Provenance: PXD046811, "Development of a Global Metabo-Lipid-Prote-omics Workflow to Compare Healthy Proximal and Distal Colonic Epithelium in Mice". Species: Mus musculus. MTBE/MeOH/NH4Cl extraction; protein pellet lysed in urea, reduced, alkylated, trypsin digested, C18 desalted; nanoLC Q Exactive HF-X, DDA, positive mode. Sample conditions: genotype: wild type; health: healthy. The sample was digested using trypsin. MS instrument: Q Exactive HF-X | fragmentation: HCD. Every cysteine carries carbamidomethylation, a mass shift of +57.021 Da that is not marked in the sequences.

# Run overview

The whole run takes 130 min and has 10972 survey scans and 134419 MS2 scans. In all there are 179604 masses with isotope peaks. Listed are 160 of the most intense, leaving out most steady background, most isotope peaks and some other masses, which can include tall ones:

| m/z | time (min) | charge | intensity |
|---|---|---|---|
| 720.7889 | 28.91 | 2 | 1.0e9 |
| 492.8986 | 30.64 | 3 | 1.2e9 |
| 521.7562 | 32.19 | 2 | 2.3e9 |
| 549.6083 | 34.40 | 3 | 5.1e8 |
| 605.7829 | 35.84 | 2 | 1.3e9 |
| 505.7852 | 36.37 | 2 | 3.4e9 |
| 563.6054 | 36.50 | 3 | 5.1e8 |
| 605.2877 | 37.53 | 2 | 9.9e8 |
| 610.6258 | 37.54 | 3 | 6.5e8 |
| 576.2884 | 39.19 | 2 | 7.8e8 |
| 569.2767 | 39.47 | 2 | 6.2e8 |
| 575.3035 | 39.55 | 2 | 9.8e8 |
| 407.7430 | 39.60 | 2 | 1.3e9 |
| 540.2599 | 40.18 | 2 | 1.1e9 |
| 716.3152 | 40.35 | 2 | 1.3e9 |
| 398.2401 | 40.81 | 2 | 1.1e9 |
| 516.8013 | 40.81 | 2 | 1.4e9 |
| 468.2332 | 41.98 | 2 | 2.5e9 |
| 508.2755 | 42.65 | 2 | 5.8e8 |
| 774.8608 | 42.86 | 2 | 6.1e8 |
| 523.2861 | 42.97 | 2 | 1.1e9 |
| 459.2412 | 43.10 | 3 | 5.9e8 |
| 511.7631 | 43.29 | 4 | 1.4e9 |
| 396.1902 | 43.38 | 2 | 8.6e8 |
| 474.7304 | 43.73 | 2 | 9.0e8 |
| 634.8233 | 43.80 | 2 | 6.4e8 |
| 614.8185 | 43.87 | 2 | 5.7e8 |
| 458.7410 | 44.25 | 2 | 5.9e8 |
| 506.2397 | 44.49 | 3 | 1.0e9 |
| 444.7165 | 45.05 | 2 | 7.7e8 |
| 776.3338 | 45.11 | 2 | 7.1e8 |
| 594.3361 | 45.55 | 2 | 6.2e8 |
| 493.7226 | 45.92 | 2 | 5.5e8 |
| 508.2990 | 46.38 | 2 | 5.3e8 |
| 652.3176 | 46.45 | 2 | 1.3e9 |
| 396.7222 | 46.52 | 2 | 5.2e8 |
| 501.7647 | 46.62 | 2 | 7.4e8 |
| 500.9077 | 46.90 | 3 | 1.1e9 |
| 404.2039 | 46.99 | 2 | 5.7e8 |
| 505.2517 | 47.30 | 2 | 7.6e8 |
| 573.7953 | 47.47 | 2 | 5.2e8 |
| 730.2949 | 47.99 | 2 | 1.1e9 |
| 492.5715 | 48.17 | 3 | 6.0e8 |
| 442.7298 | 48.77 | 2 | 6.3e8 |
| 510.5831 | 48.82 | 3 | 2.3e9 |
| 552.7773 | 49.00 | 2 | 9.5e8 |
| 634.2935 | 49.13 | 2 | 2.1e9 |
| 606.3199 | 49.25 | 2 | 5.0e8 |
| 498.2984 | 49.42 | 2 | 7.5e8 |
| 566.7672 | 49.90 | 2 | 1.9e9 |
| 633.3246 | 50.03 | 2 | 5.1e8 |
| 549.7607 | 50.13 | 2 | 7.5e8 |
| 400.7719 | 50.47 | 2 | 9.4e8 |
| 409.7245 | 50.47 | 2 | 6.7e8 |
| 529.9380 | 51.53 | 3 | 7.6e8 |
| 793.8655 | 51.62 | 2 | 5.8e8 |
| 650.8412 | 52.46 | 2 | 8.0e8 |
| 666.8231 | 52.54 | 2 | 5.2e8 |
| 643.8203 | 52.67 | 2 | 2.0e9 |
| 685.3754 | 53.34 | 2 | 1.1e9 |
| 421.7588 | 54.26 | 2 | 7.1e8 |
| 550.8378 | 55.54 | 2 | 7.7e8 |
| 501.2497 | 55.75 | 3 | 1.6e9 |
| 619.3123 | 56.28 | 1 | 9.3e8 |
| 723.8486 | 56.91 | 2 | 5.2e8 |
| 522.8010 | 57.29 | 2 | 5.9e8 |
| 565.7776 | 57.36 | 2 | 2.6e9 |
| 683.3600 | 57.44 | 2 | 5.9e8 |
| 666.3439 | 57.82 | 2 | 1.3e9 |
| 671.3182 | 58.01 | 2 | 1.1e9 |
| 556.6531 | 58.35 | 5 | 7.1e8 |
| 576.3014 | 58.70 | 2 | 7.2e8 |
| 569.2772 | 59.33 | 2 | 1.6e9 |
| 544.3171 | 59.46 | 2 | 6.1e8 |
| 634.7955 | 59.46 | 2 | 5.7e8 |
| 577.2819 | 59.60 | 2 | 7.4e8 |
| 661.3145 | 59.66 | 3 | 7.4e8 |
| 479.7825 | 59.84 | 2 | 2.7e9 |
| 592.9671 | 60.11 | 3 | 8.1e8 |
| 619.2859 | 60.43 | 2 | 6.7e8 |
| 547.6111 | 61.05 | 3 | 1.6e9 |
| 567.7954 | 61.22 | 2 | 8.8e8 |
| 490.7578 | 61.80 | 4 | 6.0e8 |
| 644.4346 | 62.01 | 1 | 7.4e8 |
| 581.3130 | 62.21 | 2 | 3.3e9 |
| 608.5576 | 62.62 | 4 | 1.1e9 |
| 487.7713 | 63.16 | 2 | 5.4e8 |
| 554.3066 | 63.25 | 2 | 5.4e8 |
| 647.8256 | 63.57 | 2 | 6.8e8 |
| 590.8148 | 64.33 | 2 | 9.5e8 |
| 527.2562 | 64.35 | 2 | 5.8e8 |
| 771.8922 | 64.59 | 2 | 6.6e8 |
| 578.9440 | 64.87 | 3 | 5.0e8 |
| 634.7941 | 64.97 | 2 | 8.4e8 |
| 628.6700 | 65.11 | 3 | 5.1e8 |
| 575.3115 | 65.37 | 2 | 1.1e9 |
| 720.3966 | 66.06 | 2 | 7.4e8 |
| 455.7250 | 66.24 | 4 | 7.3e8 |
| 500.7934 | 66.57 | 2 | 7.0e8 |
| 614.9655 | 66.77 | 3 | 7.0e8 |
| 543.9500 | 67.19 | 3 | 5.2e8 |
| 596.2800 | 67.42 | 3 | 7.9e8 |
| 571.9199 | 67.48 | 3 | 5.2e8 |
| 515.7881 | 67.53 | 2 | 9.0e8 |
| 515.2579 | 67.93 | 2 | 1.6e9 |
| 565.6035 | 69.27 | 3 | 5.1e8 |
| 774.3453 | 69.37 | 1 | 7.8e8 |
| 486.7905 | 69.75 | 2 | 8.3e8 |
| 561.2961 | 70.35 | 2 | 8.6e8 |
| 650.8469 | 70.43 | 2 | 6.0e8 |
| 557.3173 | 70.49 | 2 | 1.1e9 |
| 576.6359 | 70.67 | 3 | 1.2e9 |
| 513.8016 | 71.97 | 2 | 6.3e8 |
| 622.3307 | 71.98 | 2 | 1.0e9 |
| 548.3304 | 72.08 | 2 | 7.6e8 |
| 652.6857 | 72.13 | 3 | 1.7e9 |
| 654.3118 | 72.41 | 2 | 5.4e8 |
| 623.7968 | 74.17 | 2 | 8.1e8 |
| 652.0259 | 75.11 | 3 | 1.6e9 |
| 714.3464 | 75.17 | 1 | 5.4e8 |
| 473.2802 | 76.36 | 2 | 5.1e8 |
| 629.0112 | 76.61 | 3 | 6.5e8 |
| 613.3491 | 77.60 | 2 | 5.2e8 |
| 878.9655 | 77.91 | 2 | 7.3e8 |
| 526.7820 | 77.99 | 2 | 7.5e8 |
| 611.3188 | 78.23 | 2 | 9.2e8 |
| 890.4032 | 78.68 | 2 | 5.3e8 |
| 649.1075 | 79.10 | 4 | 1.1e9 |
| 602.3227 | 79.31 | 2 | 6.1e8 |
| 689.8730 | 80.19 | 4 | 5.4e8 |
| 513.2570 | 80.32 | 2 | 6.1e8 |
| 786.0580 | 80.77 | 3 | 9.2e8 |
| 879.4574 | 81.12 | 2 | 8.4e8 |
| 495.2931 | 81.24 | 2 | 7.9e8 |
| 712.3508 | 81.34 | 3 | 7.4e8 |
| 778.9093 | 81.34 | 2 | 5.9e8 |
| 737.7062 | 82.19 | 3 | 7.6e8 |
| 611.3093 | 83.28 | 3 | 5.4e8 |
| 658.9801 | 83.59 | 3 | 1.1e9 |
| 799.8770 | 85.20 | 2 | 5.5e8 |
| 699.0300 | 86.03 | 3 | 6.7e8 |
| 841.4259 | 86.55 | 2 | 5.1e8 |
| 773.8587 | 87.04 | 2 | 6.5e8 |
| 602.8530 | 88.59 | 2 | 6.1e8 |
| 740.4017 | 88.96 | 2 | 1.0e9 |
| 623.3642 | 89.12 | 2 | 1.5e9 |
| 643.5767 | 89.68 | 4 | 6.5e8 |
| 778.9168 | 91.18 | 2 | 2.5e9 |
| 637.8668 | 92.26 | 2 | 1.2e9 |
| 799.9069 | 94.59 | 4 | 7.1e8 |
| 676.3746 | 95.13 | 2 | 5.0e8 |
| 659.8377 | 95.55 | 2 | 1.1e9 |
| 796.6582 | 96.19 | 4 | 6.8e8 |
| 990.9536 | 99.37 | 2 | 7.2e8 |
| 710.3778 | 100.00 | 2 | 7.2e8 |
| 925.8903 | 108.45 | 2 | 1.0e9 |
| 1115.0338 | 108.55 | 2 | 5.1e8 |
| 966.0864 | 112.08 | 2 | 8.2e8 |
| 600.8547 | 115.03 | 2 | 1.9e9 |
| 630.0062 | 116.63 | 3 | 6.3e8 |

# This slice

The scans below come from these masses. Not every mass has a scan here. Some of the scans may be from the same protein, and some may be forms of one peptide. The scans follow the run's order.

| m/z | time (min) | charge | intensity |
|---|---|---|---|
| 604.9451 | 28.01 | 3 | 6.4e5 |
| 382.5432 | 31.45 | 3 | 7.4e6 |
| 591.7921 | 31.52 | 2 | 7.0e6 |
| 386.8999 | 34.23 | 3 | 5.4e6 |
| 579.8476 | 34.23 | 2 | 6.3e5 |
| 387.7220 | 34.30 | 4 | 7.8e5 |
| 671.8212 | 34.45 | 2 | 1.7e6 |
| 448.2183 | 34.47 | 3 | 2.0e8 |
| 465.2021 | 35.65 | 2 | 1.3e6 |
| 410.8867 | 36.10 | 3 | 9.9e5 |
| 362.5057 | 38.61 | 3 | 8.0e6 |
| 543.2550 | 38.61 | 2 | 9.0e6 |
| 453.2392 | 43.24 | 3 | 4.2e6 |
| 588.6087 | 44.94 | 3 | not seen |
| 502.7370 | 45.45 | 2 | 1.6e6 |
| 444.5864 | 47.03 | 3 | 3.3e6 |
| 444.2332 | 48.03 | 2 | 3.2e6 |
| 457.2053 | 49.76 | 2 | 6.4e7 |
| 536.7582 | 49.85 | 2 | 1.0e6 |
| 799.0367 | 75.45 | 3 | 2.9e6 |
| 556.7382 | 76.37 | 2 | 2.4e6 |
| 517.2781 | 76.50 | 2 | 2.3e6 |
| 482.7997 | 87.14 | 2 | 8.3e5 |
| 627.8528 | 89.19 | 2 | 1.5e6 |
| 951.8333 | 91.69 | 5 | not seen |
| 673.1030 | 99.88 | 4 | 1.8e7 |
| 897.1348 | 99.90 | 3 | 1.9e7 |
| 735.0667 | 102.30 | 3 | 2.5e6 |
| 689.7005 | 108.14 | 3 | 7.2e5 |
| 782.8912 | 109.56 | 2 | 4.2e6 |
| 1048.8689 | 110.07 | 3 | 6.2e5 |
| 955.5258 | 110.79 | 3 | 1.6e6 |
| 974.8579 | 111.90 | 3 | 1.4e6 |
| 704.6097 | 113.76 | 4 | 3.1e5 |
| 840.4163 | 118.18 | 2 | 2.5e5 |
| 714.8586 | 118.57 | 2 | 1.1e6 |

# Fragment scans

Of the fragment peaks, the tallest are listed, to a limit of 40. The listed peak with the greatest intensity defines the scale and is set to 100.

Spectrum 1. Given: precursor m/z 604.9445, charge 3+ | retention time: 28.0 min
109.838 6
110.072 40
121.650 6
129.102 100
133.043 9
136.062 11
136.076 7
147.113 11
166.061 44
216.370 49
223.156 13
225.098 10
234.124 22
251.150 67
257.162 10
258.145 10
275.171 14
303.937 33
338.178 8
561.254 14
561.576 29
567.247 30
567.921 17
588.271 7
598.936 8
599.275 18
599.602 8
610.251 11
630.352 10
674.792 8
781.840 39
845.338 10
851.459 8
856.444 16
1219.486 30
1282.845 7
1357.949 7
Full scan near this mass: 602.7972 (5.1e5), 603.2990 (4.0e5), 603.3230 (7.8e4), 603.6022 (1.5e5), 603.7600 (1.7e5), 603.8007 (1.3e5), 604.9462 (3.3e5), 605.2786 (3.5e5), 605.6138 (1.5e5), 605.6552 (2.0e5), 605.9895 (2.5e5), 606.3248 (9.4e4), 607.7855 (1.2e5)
Top candidate: IHSGAKPYNCSYCQK
ID confidence: probable, 90%
Other contenders: none found
Explained peaks: 129.10 (y1-H2O); 251.15 (b2); 110.07 (immonium H); 781.84 (y13++); 567.25 (y14+++); 1219.49 (y9); 599.28 (precursor-NH3+++); 275.17 (y2); 223.16 (a2); 610.25 (y9++); 147.11 (y1); 845.34 (y6); 258.15 (y2-NH3); 257.16 (y2-H2O); 133.04 (immonium C(cam)); 598.94 (precursor-H2O+++); 338.18 (b3); 136.08 (immonium Y)

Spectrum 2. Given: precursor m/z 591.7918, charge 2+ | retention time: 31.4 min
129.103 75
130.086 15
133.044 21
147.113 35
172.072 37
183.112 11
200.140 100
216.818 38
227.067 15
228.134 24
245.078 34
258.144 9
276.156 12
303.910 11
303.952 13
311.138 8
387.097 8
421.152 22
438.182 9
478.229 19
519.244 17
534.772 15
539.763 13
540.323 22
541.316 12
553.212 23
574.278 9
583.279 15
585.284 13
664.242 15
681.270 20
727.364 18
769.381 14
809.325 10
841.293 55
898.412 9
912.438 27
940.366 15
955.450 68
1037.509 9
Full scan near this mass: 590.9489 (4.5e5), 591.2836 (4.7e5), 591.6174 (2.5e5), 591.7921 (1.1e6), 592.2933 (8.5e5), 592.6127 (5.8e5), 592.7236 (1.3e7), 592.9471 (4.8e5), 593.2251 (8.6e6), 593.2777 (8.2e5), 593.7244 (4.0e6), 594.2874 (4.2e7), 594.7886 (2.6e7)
Top candidate: NIGEHINEEK
ID confidence: secure, 99%
Other contenders: none found
Explained peaks: 200.14 (a2); 129.10 (y1-H2O); 955.45 (y8); 147.11 (y1); 228.13 (b2); 478.23 (y8++); 519.24 (y4); 130.09 (y1-NH3); 583.28 (precursor-NH3++); 534.77 (y9++); 769.38 (y6); 276.16 (y2); 258.14 (y2-H2O)

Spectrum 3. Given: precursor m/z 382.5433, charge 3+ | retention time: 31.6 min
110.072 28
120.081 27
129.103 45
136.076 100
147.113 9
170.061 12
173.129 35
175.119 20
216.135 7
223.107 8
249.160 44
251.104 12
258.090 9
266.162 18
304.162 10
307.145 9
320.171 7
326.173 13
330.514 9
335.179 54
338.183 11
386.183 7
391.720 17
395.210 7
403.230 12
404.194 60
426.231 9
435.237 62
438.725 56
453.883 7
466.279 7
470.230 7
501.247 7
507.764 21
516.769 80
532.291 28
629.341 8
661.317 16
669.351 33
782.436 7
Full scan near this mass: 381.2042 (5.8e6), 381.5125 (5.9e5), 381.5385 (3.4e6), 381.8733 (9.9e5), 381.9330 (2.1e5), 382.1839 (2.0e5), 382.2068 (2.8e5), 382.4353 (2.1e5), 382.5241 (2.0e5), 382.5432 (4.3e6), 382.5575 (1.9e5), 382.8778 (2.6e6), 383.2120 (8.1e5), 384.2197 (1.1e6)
Top candidate: LYSIHKPCK
ID confidence: secure, 99%
Other contenders: none found
Explained peaks: 136.08 (immonium Y); 516.77 (y8++); 435.24 (y7++); 404.19 (y3); 335.18 (y5++); 129.10 (y1-H2O); 249.16 (a2); 669.35 (y5); 532.29 (y4); 110.07 (immonium H); 507.76 (y8-H2O++); 266.16 (internal-HK); 391.72 (y6++); 251.10 (internal-YS); 338.18 (internal-SIH); 258.09 (internal-PC); 426.23 (y7-H2O++); 147.11 (y1); 307.15 (y2); 223.11 (internal-YS-CO); 466.28 (internal-SIHK); 501.25 (internal-YSIH); 782.44 (y6); 320.17 (internal-SIH-H2O)

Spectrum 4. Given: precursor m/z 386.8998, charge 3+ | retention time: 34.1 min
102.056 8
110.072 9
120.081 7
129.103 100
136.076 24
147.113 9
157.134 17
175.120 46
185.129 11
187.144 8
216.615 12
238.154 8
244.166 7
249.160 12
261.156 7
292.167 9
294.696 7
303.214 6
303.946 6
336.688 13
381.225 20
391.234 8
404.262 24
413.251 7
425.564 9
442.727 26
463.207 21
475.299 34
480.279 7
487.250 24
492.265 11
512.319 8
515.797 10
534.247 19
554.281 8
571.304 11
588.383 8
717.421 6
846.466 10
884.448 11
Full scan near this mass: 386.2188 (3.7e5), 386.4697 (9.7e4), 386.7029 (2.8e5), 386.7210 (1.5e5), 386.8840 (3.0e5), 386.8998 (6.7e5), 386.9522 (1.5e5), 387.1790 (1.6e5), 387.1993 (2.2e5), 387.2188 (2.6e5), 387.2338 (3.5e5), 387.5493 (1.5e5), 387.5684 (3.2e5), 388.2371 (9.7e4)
Top candidate: KALEELATKR
ID confidence: secure, 99%
Other contenders: none found
Explained peaks: 175.12 (y1); 475.30 (y4); 404.26 (y3); 381.23 (precursor-NH3+++); 571.30 (b5); 846.47 (y7); 515.80 (y9++); 554.28 (b5-NH3); 588.38 (y5); 102.06 (immonium E); 238.15 (y4++); 294.70 (y5++); 480.28 (y8++); 303.21 (y2); 717.42 (y6)

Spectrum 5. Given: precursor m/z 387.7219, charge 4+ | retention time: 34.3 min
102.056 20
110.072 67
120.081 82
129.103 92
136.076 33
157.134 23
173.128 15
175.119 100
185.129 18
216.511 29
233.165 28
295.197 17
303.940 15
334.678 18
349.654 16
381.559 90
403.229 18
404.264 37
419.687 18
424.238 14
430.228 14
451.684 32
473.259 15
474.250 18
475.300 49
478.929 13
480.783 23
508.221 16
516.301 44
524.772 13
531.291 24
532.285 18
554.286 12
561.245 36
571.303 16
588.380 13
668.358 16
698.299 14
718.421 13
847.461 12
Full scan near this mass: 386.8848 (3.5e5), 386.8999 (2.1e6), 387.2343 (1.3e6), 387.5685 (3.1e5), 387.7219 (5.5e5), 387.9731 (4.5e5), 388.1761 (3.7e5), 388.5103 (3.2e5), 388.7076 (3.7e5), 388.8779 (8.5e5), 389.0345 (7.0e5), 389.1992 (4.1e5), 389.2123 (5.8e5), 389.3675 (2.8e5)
Top candidate: LKSHTTVIHQLDR
ID confidence: probable, 90%
Other contenders: none found
Explained peaks: 175.12 (y1); 110.07 (immonium H); 531.29 (y4); 334.68 (y5++); 403.23 (y3); 668.36 (y5); 478.93 (y12+++)

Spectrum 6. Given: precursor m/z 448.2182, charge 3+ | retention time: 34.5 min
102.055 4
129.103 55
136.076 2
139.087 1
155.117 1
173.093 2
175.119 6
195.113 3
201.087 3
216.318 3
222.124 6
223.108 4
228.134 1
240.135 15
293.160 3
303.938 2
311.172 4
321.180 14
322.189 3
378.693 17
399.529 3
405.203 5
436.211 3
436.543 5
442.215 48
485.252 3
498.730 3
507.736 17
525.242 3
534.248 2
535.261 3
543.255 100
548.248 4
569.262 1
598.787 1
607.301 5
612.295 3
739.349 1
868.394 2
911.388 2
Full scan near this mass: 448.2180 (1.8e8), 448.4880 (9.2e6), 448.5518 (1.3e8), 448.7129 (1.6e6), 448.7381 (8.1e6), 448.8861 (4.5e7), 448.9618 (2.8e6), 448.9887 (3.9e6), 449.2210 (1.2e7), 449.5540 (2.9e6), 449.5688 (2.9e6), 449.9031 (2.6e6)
Top candidate: EKAEEDRYFR
ID confidence: secure, 99%
Other contenders: none found
Explained peaks: 543.26 (y8++); 442.22 (precursor-H2O+++); 378.69 (y5++); 507.74 (y7++); 240.14 (b2-H2O); 321.18 (y4++); 175.12 (y1); 607.30 (y9++); 405.20 (y9+++); 102.06 (a1); 311.17 (b3-H2O); 498.73 (y7-H2O++); 201.09 (internal-AE); 485.25 (y3); 322.19 (y2); 868.39 (y6-NH3); 173.09 (internal-AE-CO); 534.25 (y8-H2O++); 136.08 (immonium Y); 739.35 (y5-NH3); 569.26 (b5-H2O); 598.79 (y9-NH3++)

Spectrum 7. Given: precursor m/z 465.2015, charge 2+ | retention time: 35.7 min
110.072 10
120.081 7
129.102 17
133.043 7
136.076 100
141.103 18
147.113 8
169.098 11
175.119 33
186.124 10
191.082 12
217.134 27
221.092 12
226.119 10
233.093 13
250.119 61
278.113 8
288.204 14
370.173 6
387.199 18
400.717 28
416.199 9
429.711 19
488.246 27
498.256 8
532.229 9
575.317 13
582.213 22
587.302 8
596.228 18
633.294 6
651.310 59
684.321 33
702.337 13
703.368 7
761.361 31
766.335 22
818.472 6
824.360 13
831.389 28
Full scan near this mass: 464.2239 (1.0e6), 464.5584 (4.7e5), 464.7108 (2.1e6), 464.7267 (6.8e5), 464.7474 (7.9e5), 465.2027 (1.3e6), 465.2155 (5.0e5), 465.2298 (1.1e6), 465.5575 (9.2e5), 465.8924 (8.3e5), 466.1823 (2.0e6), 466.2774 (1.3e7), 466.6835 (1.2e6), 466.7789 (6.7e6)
Top candidate: YGLNM[Oxidation]CR
ID confidence: secure, 99%
Other contenders: none found
Explained peaks: 136.08 (immonium Y); 175.12 (y1); 766.34 (y6); 596.23 (y4); 702.34 (y6-CH4SO); 221.09 (b2); 532.23 (y4-CH4SO); 133.04 (immonium C(cam))

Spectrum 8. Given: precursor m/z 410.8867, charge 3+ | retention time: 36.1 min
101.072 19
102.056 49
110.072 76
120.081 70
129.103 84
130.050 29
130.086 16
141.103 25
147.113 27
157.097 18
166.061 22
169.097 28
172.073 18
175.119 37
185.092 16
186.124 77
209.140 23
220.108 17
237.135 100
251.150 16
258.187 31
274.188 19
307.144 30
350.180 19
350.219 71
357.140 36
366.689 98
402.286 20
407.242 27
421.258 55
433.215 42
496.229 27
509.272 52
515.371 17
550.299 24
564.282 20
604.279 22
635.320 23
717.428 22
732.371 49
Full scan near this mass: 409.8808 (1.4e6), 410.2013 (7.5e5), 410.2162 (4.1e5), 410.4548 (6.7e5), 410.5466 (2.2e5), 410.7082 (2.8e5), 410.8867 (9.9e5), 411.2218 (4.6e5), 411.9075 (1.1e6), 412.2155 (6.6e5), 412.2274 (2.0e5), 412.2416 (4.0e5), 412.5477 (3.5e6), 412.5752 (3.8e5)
Top candidate: NVGNESDIKVR
ID confidence: secure, 99%
Other contenders: none found
Explained peaks: 186.12 (a2); 509.27 (y9++); 102.06 (immonium E); 175.12 (y1); 258.19 (y4++); 717.43 (y6); 402.29 (y3); 274.19 (y2); 515.37 (y4)

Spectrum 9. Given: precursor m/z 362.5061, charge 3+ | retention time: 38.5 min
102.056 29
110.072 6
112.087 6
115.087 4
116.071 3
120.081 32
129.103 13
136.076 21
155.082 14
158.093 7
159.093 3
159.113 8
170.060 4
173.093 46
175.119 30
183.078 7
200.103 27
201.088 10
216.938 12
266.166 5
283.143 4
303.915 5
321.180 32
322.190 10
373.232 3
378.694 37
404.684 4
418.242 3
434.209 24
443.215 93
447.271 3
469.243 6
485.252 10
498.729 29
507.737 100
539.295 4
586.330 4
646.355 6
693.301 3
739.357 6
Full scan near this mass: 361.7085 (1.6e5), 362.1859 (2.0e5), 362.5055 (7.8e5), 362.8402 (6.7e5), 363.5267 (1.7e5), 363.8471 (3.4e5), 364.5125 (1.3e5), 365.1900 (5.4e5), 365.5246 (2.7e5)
Against scan 6, this peptide measures about 257.14 Da lighter. Recurring here: scan 6's y1, y2, y3, y4++, y5++ and y7++.
Top candidate: AEEDRYFR
ID confidence: secure, 99%
Other contenders: none found
Explained peaks: 507.74 (y7++); 443.22 (y6++); 173.09 (a2); 378.69 (y5++); 120.08 (immonium F); 321.18 (y4++); 175.12 (y1); 498.73 (y7-H2O++); 102.06 (immonium E); 434.21 (y6-H2O++); 136.08 (immonium Y); 485.25 (y3); 322.19 (y2); 201.09 (b2); 158.09 (y1-NH3); 183.08 (b2-H2O); 112.09 (immonium R-NH3); 739.36 (y5-NH3)

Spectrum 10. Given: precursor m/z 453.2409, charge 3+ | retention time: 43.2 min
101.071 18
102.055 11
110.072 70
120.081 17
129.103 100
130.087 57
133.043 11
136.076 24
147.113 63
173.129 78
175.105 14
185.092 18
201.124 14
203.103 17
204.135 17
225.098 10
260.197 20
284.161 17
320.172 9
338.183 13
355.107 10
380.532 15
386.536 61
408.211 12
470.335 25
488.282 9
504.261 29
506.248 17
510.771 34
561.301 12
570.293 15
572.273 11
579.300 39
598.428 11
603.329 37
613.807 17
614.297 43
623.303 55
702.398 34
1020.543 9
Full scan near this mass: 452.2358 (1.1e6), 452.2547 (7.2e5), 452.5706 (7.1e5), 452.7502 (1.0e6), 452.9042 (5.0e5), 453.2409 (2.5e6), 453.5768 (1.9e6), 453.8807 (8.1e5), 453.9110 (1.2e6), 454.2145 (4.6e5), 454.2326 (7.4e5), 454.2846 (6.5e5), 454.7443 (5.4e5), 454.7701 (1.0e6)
Top candidate: SLHSMTRPMIGK
ID confidence: probable, 90%
Other contenders: none found
Explained peaks: 129.10 (y1-H2O); 173.13 (a2); 110.07 (immonium H); 147.11 (y1); 386.54 (y10+++); 130.09 (y1-NH3); 579.30 (y10++); 510.77 (y9++); 204.14 (y2); 570.29 (y10-H2O++); 201.12 (b2); 338.18 (b3); 320.17 (b3-H2O); 1020.54 (y9)

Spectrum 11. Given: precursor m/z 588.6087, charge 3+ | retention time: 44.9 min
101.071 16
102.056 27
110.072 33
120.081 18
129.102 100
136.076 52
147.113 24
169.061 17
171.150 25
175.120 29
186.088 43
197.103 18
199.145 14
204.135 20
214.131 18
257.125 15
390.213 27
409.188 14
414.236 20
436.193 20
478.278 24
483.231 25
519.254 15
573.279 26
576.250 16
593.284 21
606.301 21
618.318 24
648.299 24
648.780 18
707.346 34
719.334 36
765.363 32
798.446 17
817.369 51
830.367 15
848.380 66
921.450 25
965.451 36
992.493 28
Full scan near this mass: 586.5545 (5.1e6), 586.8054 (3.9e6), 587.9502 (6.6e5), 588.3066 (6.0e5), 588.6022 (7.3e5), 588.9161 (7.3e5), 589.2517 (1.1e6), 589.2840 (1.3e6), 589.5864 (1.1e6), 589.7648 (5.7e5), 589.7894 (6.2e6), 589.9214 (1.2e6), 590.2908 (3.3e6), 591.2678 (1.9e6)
Top candidate: KTTGEENGVEAEEWGK
ID confidence: secure, 99%
Other contenders: none found
Explained peaks: 129.10 (y1-H2O); 848.38 (y7); 817.37 (b8); 719.33 (y6); 390.21 (y3); 102.06 (immonium E); 147.11 (y1); 648.30 (y5); 204.14 (y2); 830.37 (y7-H2O); 519.25 (y4); 409.19 (b8++)

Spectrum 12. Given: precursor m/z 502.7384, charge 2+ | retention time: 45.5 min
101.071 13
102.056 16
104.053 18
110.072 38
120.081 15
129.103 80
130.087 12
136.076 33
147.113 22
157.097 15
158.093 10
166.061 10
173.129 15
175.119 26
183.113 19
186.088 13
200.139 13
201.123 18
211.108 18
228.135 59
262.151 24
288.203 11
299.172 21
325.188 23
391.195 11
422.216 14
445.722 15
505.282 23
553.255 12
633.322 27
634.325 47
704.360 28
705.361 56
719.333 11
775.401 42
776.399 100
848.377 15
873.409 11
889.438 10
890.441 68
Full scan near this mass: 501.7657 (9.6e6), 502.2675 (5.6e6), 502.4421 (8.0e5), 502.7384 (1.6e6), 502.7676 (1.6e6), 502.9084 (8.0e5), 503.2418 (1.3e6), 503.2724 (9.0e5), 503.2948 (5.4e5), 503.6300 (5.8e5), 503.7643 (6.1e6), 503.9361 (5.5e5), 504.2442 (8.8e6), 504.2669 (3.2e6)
Compared with scan 11, this peptide measures about 759.34 Da lighter. Recurring here: scan 11's y1, y6 and y7.
Top candidate: GVEAEEWGK
ID confidence: probable, 90%
Other contenders: none found
Explained peaks: 129.10 (a2); 147.11 (y1); 102.06 (immonium E); 157.10 (b2); 848.38 (y7); 130.09 (y1-NH3); 719.33 (y6)
Probably mixed in: INAAEIESR (2+, m/z 501.77): 175.12 (y1); 228.14 (b2); 262.15 (y2); 299.17 (b3); 391.20 (y3); 633.32 (y5); 704.36 (y6); 889.44 (y8)

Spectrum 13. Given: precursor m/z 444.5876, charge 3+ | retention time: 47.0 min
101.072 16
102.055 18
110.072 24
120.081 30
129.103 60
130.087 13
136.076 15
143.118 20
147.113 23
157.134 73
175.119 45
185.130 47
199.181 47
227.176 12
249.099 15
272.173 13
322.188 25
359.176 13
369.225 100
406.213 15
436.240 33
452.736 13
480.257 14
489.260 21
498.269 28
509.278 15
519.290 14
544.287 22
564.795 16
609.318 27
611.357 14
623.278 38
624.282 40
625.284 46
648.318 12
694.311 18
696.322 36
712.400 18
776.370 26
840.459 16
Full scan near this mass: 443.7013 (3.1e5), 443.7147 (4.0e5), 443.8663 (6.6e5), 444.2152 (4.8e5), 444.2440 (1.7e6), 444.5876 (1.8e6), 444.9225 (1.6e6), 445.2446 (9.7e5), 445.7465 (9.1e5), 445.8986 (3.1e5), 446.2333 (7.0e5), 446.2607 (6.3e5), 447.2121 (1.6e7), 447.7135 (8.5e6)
Top candidate: LLQHQTLEPPR
ID confidence: secure, 99%
Other contenders: none found
Explained peaks: 369.23 (y3); 199.18 (a2); 175.12 (y1); 498.27 (y4); 110.07 (immonium H); 544.29 (y9-H2O++); 489.26 (y8++); 102.06 (immonium E); 712.40 (y6); 840.46 (y7); 101.07 (immonium Q); 611.36 (y5); 480.26 (y4-H2O); 272.17 (y2); 227.18 (b2)

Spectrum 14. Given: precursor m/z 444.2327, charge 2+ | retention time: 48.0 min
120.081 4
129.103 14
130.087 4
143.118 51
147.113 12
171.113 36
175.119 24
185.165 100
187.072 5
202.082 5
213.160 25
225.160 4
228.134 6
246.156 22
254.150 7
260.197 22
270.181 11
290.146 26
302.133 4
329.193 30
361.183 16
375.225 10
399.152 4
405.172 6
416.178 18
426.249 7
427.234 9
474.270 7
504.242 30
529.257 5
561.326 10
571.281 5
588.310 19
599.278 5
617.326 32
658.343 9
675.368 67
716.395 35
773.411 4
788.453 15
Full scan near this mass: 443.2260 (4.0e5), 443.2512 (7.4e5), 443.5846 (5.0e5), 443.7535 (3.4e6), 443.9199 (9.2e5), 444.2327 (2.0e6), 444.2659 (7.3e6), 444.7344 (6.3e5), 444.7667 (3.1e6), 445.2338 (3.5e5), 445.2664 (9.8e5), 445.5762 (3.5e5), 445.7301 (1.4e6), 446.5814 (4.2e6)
Top candidate: EGINIDAR
ID confidence: probable, 90%
Other contenders: none found
Explained peaks: 175.12 (y1); 246.16 (y2); 588.31 (y5); 361.18 (y3); 474.27 (y4); 187.07 (b2); 571.28 (y5-NH3)
Probably mixed in: VINSVDIK (2+, m/z 444.26): 147.11 (y1); 213.16 (b2); 260.20 (y2); 375.23 (y3); 561.33 (y5); 675.37 (y6); 788.45 (y7)

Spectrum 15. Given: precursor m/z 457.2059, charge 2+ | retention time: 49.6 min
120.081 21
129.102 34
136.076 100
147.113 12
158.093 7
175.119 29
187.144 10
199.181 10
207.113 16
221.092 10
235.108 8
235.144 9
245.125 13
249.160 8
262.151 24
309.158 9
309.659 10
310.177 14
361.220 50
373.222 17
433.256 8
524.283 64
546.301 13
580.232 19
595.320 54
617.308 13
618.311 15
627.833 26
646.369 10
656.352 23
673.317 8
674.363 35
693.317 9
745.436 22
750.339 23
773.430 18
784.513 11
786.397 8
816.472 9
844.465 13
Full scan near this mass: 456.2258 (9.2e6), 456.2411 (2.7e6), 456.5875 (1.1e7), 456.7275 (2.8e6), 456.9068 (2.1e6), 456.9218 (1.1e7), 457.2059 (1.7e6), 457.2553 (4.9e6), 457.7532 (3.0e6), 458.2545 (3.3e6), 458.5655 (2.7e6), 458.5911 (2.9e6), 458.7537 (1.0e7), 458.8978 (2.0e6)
Compared with scan 7, the neutral mass is about 15.99 Da lighter. The peaks in common include scan 7's b2 and y1. Moved by the same mass: scan 7's y4 to 580.23, y6 to 750.34.
Top candidate: YGLNMCR
ID confidence: secure, 99%
Other contenders: none found
Explained peaks: 136.08 (immonium Y); 175.12 (y1); 750.34 (y6); 580.23 (y4); 221.09 (b2); 693.32 (y5); 158.09 (y1-NH3)
Probably mixed in: LYRPGSVAYVSR (3+, m/z 456.59): 262.15 (y2); 361.22 (y3); 433.26 (b3); 524.28 (y4); 595.32 (y5); 674.36 (b6); 773.43 (b7); 844.47 (b8)

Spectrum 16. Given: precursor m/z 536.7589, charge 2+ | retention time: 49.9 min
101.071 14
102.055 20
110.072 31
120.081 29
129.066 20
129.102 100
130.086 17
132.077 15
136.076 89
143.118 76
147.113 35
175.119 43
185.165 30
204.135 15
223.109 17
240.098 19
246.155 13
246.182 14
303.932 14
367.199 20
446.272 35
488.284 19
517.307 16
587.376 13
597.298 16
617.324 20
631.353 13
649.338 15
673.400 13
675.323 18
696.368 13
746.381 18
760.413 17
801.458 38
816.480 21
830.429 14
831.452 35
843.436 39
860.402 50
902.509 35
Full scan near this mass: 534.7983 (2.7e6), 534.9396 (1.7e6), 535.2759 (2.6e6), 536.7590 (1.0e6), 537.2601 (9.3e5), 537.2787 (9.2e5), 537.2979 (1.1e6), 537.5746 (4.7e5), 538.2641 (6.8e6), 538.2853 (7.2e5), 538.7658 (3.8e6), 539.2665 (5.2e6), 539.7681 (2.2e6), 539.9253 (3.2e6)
Top candidate: YSNFDVATR
ID confidence: uncertain, 60%
Other contenders: something unlisted (uncertain, 40%)
Explained peaks: 136.08 (immonium Y); 175.12 (y1); 446.27 (y4); 120.08 (immonium F); 223.11 (a2)

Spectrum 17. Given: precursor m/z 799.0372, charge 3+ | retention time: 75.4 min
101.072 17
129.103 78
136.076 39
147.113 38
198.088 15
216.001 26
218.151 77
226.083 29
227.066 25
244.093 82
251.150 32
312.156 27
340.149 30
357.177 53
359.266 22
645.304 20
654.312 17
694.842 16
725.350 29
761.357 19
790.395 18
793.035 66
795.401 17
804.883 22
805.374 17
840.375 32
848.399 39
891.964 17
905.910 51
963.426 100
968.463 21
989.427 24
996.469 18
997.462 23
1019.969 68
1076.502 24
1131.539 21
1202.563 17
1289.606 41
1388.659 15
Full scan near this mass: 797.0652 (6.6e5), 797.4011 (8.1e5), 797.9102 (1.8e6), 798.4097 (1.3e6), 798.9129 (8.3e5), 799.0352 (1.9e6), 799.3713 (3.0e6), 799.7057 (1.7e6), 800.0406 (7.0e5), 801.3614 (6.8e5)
Top candidate: QDILDDSGYVSAYKN[Deamidated]AGTYDAK
ID confidence: secure, 99%
Other contenders: none found
Explained peaks: 963.43 (y18++); 244.09 (b2); 129.10 (y1-H2O); 218.15 (y2); 1019.97 (y19++); 793.04 (precursor-H2O+++); 357.18 (b3); 905.91 (y17++); 1289.61 (y12); 136.08 (immonium Y); 848.40 (y16++); 147.11 (y1); 840.38 (y8); 340.15 (b3-NH3); 226.08 (b2-H2O); 725.35 (y7); 227.07 (b2-NH3); 1076.50 (y20++); 989.43 (b9-H2O); 804.88 (y15++); 1131.54 (y10); 968.46 (y9); 645.30 (y12++); 101.07 (a1); 654.31 (y6); 1202.56 (y11); 694.84 (y13++); 1388.66 (y13)

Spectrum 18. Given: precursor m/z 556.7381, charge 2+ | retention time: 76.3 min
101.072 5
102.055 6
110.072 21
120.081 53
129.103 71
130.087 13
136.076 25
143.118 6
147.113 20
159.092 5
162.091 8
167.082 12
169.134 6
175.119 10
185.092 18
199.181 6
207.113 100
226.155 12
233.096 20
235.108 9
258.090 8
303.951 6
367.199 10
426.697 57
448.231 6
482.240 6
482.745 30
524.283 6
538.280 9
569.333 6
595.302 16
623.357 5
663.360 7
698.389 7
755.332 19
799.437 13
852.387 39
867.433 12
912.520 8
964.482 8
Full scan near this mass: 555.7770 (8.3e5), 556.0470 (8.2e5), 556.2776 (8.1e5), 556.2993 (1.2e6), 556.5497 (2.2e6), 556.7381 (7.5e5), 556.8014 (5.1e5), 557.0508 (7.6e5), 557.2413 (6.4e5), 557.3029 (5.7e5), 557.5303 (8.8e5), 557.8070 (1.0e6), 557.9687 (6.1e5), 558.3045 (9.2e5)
Top candidate: EMPCFCLR
ID confidence: secure, 99%
Other contenders: none found
Explained peaks: 426.70 (y6++); 120.08 (immonium F); 852.39 (y6); 233.10 (a2); 755.33 (y5); 595.30 (y4); 175.12 (y1); 102.06 (a1); 448.23 (y3)
Probably mixed in: SFPKDDASKPVHLTAFLGYK (4+, m/z 556.05): 147.11 (y1); 235.11 (b2); 367.20 (y3); 698.39 (y6); 799.44 (y7); 912.52 (y8)

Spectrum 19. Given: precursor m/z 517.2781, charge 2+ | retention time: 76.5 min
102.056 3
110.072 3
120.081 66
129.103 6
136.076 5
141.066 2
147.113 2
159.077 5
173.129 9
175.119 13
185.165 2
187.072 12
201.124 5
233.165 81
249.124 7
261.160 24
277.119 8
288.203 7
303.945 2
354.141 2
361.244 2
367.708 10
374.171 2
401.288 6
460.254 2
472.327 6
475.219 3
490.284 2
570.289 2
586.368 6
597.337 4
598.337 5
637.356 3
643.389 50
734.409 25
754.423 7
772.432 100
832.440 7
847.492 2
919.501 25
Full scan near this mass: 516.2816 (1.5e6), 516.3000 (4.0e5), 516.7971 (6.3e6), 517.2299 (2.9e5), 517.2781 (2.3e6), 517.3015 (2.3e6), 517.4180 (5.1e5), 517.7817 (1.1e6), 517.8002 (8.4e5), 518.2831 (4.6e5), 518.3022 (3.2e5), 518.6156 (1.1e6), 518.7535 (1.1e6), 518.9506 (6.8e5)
Top candidate: GEIPFETLK
ID confidence: probable, 90%
Other contenders: none found
Explained peaks: 120.08 (immonium F); 734.41 (y6); 187.07 (b2); 367.71 (y6++); 129.10 (y1-H2O); 159.08 (a2); 637.36 (y5); 102.06 (immonium E); 475.22 (internal-PFET); 147.11 (y1); 374.17 (internal-PFE); 847.49 (y7); 361.24 (y3); 490.28 (y4)

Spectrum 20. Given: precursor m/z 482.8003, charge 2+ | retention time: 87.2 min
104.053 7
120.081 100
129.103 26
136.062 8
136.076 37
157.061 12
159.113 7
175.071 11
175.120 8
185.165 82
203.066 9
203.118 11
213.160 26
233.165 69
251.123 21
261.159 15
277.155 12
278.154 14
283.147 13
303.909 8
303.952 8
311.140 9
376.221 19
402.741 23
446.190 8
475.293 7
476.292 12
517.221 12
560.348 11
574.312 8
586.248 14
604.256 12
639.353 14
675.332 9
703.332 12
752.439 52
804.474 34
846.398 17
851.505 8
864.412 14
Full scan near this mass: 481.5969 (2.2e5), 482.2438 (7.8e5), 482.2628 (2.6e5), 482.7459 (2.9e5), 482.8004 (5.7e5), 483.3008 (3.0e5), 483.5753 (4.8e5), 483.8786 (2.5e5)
Top candidate: LVLYVVMK
ID confidence: secure, 99%
Other contenders: none found
Explained peaks: 185.17 (a2); 752.44 (y6); 136.08 (immonium Y); 129.10 (y1-H2O); 213.16 (b2); 376.22 (internal-VLY); 639.35 (y5); 278.15 (y2); 476.29 (y4); 851.51 (y7); 475.29 (internal-VLYV); 104.05 (immonium M)

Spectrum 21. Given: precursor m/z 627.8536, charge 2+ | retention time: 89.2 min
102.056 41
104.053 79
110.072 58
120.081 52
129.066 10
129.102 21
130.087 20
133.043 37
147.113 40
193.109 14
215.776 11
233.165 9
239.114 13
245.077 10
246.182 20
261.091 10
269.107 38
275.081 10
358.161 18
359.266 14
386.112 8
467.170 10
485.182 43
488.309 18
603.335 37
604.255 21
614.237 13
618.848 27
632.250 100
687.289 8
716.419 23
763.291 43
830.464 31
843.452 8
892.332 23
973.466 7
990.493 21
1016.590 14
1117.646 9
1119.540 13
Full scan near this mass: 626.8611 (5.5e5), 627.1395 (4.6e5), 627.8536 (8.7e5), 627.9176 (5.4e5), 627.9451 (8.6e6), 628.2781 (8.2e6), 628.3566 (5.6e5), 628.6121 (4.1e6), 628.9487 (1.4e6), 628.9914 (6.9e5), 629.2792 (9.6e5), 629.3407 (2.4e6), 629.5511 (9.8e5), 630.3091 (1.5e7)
Top candidate: HTGLVQMLLSR
ID confidence: uncertain, 60%
Other contenders: something unlisted (uncertain, 40%)
Explained peaks: 104.05 (immonium M); 110.07 (immonium H); 618.85 (precursor-H2O++); 1016.59 (y9); 239.11 (b2); 1117.65 (y10)

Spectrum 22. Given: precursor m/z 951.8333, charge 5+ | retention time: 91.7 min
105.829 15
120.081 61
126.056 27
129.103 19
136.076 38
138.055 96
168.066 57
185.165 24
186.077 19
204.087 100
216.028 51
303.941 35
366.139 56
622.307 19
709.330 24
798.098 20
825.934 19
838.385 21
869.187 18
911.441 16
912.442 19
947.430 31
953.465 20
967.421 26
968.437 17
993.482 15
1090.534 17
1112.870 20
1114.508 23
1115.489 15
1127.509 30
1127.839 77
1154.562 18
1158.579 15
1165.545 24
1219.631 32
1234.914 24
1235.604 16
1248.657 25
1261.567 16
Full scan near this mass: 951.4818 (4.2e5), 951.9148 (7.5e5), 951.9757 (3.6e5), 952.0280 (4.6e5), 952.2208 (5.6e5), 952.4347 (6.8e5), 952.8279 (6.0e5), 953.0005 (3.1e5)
Top candidate: LMHLTSDELNPNPDKEKPACNAQELEECDIFFEESSSLCR as its M+2 isotope
ID confidence: uncertain, 50%
Other contenders: something unlisted (uncertain, 50%)
Explained peaks: 120.08 (immonium F); 967.42 (y8); 709.33 (y6); 1114.51 (y9); 838.39 (y7); 622.31 (y5); 1154.56 (b10); 1261.57 (y10)

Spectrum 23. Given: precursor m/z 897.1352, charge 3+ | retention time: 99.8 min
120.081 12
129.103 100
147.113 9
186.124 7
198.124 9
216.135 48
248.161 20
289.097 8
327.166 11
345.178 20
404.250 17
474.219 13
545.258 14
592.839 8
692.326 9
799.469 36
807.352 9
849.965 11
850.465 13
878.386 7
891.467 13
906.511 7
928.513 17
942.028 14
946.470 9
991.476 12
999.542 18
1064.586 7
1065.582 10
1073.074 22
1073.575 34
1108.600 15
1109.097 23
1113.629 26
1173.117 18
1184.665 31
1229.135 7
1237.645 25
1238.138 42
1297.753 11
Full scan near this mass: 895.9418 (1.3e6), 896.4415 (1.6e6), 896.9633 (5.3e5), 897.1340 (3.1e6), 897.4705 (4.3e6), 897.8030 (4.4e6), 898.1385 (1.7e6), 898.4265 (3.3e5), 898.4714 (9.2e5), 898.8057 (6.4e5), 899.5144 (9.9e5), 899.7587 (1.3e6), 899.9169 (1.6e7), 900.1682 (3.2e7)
Top candidate: SKEEAFDAICQLIAGKEPANIGVTK
ID confidence: secure, 99%
Other contenders: none found
Explained peaks: 129.10 (y1-H2O); 216.14 (b2); 1238.14 (y23++ M+1); 799.47 (y8); 1073.58 (y20++ M+1); 1184.67 (y12); 1113.63 (y11); 1237.65 (y23++); 1109.10 (y21++ M+1); 1073.07 (y20++); 248.16 (y2); 345.18 (b3); 999.54 (y19++); 1173.12 (y22++); 928.51 (y9); 404.25 (y4); 1108.60 (y21++); 545.26 (b5); 942.03 (y18++); 474.22 (b4); 891.47 (precursor-NH3+++); 850.47 (y16++ M+1); 991.48 (b9); 120.08 (immonium F); 1297.75 (y13); 849.97 (y16++); 327.17 (b3-H2O); 147.11 (y1); 198.12 (b2-H2O); 692.33 (b6); 807.35 (b7); 289.10 (internal-CQ); 592.84 (y12++); 906.51 (y17++); 878.39 (b8); 186.12 (internal-GK)

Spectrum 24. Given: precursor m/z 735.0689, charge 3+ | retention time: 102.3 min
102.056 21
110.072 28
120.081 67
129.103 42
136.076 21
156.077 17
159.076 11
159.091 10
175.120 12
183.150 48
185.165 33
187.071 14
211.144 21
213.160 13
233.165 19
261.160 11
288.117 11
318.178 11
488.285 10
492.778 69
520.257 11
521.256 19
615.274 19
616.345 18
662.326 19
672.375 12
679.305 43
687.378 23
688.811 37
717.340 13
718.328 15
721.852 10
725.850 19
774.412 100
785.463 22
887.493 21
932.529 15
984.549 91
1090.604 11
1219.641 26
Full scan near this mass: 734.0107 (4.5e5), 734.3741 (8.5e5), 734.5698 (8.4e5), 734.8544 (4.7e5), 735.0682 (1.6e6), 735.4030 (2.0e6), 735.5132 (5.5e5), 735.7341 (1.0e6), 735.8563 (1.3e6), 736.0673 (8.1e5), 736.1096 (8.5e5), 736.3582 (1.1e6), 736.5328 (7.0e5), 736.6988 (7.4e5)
Top candidate: KVALEMLFTGEPISAQEALR
ID confidence: secure, 99%
Other contenders: none found
Explained peaks: 774.41 (y7); 984.55 (y9); 492.78 (y9++); 120.08 (immonium F); 1219.64 (b11); 687.38 (y6); 785.46 (b7); 211.14 (b2-NH3); 102.06 (immonium E); 887.49 (y8); 233.17 (internal-LF-CO); 616.35 (y5); 932.53 (b8); 187.07 (internal-GE); 175.12 (y1); 672.38 (b6); 1090.60 (b10); 159.08 (internal-TG); 288.12 (internal-TGE); 261.16 (internal-LF); 488.29 (y4)

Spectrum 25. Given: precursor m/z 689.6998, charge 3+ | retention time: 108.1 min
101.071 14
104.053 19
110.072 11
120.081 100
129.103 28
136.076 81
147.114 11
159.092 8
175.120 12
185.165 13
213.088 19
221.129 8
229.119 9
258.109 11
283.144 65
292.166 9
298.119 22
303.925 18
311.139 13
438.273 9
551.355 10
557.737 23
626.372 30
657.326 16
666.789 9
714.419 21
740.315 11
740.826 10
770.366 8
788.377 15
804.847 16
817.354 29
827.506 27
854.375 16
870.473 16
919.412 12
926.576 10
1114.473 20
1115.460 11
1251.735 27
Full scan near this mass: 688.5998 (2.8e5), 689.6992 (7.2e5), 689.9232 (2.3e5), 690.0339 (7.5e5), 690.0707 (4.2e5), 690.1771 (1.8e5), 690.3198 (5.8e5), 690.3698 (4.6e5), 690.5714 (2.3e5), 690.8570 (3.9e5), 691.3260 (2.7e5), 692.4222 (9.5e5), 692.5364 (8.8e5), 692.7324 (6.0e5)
Top candidate: YFQETFPDLVIYIYKK
ID confidence: secure, 99%
Other contenders: none found
Explained peaks: 120.08 (immonium F); 136.08 (immonium Y); 283.14 (a2); 626.37 (y10++); 129.10 (y1-H2O); 827.51 (y6); 1251.74 (y10); 714.42 (y5); 213.09 (internal-PD); 870.47 (y14-NH3++); 101.07 (immonium Q); 311.14 (b2); 258.11 (internal-QE); 147.11 (y1); 926.58 (y7); 551.36 (y4); 438.27 (y3); 229.12 (internal-DL); 292.17 (internal-YK)

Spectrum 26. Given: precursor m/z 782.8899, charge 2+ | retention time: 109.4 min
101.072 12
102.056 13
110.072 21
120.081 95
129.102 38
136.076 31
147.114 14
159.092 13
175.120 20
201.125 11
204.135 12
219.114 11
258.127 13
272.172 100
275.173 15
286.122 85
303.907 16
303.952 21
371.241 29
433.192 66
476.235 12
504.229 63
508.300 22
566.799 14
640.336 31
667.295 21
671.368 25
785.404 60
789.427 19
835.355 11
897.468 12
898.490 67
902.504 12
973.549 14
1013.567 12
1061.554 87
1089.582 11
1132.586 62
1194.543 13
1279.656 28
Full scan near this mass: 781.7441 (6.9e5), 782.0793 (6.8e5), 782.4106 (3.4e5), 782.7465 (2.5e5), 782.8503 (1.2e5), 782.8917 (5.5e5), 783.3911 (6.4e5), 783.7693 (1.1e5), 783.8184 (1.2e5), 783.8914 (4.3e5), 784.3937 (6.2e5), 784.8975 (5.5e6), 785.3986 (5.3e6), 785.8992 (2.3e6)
Top candidate: EEAFDAICQLIAGK
ID confidence: probable, 90%
Other contenders: none found
Explained peaks: 120.08 (immonium F); 129.10 (y1-H2O); 789.43 (y7); 275.17 (y3); 147.11 (y1); 973.55 (y9); 102.06 (a1); 101.07 (immonium Q); 204.14 (y2); 902.50 (y8)

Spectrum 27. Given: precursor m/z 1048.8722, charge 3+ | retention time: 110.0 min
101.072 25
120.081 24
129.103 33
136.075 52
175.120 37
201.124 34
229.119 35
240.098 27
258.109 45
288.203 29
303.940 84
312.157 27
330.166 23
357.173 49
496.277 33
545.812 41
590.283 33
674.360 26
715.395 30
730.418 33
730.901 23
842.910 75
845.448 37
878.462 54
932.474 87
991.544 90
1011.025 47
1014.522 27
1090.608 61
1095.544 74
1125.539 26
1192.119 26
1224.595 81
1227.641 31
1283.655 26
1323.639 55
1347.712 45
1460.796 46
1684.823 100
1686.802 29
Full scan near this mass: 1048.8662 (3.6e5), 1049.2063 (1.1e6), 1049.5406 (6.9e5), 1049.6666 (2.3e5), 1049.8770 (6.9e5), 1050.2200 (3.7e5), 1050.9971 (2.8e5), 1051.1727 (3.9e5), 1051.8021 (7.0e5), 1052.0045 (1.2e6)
Top candidate: SLDKGTLYIVEQIPTYVEYSDQTNVLR
ID confidence: secure, 99%
Other contenders: none found
Explained peaks: 1684.82 (y14); 991.54 (b9); 932.47 (y8); 1224.60 (y10); 842.91 (y14++); 1095.54 (y9); 1090.61 (b10); 1323.64 (y11); 878.46 (b8); 136.08 (immonium Y); 357.17 (internal-VEQ); 1460.80 (b13); 258.11 (internal-EQ); 1347.71 (b12); 545.81 (b10++); 845.45 (y7); 175.12 (y1); 229.12 (internal-LD); 201.12 (b2); 590.28 (internal-PTYVE); 496.28 (b9++); 730.42 (y6); 715.40 (b7); 288.20 (y2); 240.10 (internal-EQ-H2O); 674.36 (b12++); 101.07 (immonium Q); 730.90 (b13++)

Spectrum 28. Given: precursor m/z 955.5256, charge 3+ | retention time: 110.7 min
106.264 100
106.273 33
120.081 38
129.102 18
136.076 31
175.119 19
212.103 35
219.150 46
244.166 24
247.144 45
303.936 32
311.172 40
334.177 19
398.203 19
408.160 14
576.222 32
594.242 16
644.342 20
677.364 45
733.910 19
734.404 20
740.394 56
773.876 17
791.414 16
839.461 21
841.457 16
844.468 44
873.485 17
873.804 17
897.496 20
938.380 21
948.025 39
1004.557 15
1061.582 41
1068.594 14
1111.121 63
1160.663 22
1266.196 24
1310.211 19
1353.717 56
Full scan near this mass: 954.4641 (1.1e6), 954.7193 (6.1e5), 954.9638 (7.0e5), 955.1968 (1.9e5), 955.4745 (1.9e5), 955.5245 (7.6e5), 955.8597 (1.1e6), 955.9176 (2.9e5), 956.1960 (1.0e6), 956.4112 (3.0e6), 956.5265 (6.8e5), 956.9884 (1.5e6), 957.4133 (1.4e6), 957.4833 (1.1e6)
Top candidate: VFSPNVVNLTLVDLPGMTKVPVGDQPK
ID confidence: secure, 99%
Other contenders: none found
Explained peaks: 1111.12 (y21++); 1353.72 (y13); 740.39 (y7); 219.15 (a2); 247.14 (b2); 677.36 (y13++); 844.47 (y24+++); 1061.58 (y20++); 311.17 (internal-PNV); 948.03 (y18++); 120.08 (immonium F); 212.10 (internal-PN); 1266.20 (y24++); 244.17 (y2); 1160.66 (y22++); 839.46 (y8); 897.50 (y17++); 644.34 (b6); 398.20 (internal-SPNV); 733.91 (y14++); 334.18 (b3); 129.10 (y1-H2O); 873.49 (y25+++); 791.41 (y15++); 1004.56 (y19++); 1068.59 (y10)

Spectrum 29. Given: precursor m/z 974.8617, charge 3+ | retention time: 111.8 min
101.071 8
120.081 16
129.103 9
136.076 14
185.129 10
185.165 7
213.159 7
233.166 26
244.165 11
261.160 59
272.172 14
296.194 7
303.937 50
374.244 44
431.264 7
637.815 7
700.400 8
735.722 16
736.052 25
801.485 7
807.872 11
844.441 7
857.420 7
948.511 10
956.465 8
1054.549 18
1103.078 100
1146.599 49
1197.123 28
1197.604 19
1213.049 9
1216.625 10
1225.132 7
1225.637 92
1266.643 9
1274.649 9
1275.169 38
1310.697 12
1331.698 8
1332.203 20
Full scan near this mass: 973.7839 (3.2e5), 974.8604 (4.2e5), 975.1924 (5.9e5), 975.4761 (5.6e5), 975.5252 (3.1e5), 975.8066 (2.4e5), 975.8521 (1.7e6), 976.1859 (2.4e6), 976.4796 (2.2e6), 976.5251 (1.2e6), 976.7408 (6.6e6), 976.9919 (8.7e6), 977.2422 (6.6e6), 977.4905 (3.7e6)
Top candidate: LFLVGTSPPEEAAREPQLADLLSLEAR
ID confidence: probable, 90%
Other contenders: none found
Explained peaks: 1103.08 (y20++); 1225.64 (y23++); 261.16 (b2); 1146.60 (y21++); 374.24 (b3); 1275.17 (y24++); 1197.12 (y22++); 233.17 (a2); 1332.20 (y25++ M+1); 1054.55 (y19++); 120.08 (immonium F); 185.13 (internal-LA); 1216.63 (y23-H2O++); 1266.64 (y24-NH3++); 1331.70 (y25++); 700.40 (b7-H2O); 101.07 (immonium Q); 213.16 (internal-LV); 801.49 (y7); 185.17 (internal-LV-CO)

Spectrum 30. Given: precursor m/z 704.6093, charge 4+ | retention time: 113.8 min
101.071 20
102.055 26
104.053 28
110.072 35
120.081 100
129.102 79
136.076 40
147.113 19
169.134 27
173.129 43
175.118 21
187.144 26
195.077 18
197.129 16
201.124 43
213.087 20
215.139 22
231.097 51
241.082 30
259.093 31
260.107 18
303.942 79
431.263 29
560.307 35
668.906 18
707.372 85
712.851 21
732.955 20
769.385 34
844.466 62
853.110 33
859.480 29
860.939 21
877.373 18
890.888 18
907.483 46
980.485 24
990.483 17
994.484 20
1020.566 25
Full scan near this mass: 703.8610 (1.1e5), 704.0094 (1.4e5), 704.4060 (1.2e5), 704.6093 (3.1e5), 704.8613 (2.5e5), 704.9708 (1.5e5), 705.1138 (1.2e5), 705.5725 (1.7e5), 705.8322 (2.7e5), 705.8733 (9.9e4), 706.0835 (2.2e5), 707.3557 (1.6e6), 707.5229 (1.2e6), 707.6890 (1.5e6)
Top candidate: EEPVENGEDKFAHSILLSIFEGVQK
ID confidence: probable, 90%
Other contenders: none found
Explained peaks: 120.08 (immonium F); 707.37 (y6); 129.10 (y1-H2O); 231.10 (a2); 907.48 (y8); 201.12 (internal-SI); 173.13 (internal-SI-CO); 110.07 (immonium H); 560.31 (y5); 853.11 (y23+++); 259.09 (b2); 241.08 (b2-H2O); 431.26 (y4); 169.13 (internal-PV-CO); 102.06 (a1); 1020.57 (y9); 101.07 (immonium Q); 147.11 (y1); 197.13 (internal-PV)

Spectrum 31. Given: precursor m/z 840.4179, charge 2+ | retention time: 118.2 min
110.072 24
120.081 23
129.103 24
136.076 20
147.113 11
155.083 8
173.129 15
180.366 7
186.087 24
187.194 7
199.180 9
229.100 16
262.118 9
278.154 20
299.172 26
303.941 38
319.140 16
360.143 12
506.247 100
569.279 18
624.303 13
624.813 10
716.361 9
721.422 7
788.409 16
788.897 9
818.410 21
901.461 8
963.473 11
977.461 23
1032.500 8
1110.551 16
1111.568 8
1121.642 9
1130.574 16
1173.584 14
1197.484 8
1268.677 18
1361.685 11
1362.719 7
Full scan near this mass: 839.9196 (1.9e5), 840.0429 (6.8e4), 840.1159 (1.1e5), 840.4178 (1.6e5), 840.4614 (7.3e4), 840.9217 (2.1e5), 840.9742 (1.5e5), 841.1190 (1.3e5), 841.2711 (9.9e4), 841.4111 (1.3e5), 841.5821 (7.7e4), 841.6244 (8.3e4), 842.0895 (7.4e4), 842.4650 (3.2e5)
Top candidate: NFGVKMQGGEPASVMK
ID confidence: favoured, 75%
Other contenders: something unlisted (outside chance, 25%)
Explained peaks: 129.10 (y1-H2O); 120.08 (immonium F); 818.41 (y8); 278.15 (y2); 319.14 (b3); 147.11 (y1); 1361.69 (y13); 262.12 (b2)

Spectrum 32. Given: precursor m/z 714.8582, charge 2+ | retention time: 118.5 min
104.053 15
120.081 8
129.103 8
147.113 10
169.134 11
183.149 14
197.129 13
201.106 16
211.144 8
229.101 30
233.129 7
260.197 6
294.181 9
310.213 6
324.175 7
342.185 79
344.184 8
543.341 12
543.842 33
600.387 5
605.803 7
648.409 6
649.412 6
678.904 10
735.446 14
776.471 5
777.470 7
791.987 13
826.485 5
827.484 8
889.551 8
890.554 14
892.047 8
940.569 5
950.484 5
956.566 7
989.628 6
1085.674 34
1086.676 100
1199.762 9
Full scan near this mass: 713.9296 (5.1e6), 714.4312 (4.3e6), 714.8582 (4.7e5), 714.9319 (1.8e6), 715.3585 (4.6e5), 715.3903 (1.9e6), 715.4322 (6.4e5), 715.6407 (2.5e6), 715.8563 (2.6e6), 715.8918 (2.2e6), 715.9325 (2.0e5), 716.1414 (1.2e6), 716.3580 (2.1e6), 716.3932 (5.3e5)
Top candidate: FAPYEMLLMWK
ID confidence: probable, 90%
Other contenders: none found
Explained peaks: 201.11 (b2-H2O); 104.05 (immonium M); 147.11 (y1); 120.08 (immonium F); 129.10 (y1-H2O); 605.80 (y9++); 950.48 (y7)
Probably mixed in: MPIPVIQAFGILK (2+, m/z 713.93): 229.10 (b2); 260.20 (y2); 342.19 (b3); 648.41 (y6); 776.47 (y7); 889.55 (y8); 1085.67 (y10)

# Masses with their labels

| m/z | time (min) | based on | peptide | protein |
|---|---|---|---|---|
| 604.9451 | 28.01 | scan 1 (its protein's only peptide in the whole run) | IHSGAKPYNCSYCQK | Zfp384 (rests on one peptide) |
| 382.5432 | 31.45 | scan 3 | LYSIHKPCK | Mfap2 |
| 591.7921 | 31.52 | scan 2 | NIGEHINEEK | Rnasel |
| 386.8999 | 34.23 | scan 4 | KALEELATKR | Tppp3 |
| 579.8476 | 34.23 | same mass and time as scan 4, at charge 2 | KALEELATKR | Tppp3 |
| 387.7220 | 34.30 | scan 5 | LKSHTTVIHQLDR | Letmd1 |
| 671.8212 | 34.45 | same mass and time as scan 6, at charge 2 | EKAEEDRYFR | Atp5if1 |
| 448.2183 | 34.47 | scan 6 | EKAEEDRYFR | Atp5if1 |
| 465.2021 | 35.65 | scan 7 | YGLNM[Oxidation]CR | Rps29 |
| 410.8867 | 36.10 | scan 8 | NVGNESDIKVR | Rnasel |
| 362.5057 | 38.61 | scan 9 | AEEDRYFR | Atp5if1 |
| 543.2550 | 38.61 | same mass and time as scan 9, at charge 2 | AEEDRYFR | Atp5if1 |
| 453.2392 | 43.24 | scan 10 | SLHSMTRPMIGK | Rnasel |
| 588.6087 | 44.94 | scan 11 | KTTGEENGVEAEEWGK | Dnm1l |
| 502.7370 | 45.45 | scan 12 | GVEAEEWGK | Dnm1l |
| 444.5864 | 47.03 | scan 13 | LLQHQTLEPPR | Rnasel |
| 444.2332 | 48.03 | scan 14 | EGINIDAR | Rnasel |
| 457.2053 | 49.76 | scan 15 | YGLNMCR | Rps29 |
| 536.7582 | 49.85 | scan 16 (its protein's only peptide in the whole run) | YSNFDVATR (uncertain) | Ids, if the peptide is right (rests on one peptide) |
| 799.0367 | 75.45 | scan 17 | QDILDDSGYVSAYKN[Deamidated]AGTYDAK | Tppp3 |
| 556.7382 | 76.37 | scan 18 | EMPCFCLR | Nudcd1 |
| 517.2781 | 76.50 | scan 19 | GEIPFETLK | Rnasel |
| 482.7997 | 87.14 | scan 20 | LVLYVVMK | Rnasel |
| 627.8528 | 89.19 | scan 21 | HTGLVQMLLSR (uncertain) | Rnasel, if the peptide is right |
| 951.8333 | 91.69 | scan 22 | LMHLTSDELNPNPDKEKPACNAQELEECDIFFEESSSLCR as its M+2 isotope (uncertain) | Nudcd1, if the peptide is right |
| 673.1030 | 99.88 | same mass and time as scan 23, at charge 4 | SKEEAFDAICQLIAGKEPANIGVTK | Tppp3 |
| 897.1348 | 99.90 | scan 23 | SKEEAFDAICQLIAGKEPANIGVTK | Tppp3 |
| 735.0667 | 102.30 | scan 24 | KVALEMLFTGEPISAQEALR | Echdc3 |
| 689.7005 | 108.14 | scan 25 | YFQETFPDLVIYIYKK | Rnasel |
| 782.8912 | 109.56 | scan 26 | EEAFDAICQLIAGK | Tppp3 |
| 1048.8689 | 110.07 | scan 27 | SLDKGTLYIVEQIPTYVEYSDQTNVLR | Plbd1 |
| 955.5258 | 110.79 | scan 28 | VFSPNVVNLTLVDLPGMTKVPVGDQPK | Dnm1l |
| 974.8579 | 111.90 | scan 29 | LFLVGTSPPEEAAREPQLADLLSLEAR | B3gnt6 |
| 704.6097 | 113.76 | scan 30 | EEPVENGEDKFAHSILLSIFEGVQK | Rnasel |
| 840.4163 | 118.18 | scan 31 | NFGVKMQGGEPASVMK (uncertain) | Osbpl11, if the peptide is right |
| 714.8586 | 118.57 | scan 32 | FAPYEMLLMWK | B3gnt6 |

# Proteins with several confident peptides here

- Scans 2, 8, 10, 13, 14, 19, 20, 25 and 30: 9 peptides of 2-5A-dependent ribonuclease (Rnasel, Q05921). These scans cover residues 262-269, 348-359, 449-473, 525-541, 596-606, 615-625, 667-676 and 690-705 of its 735 residues. Scan 21 may belong here too.
- Scans 4, 17, 23 and 26: 4 peptides of Tubulin polymerization-promoting protein family member 3 (Tppp3, Q9CRB6). These scans cover residues 77-86, 91-115 and 152-173 of its 176 residues.
- Scans 6 and 9: 2 peptides of ATPase inhibitor, mitochondrial (Atp5if1, O35143). These scans cover residues 51-60 of its 106 residues.
- Scans 11, 12 and 28: 3 peptides of Dynamin-1-like protein (Dnm1l, Q8K1M6). These scans cover residues 77-92 and 134-160 of its 736 residues.
- Scans 29 and 32: 2 peptides of Acetylgalactosaminyl-O-glycosyl-glycoprotein beta-1,3-N-acetylglucosaminyltransferase (B3gnt6, Q3USF0). These scans cover residues 149-175 and 353-363 of its 391 residues.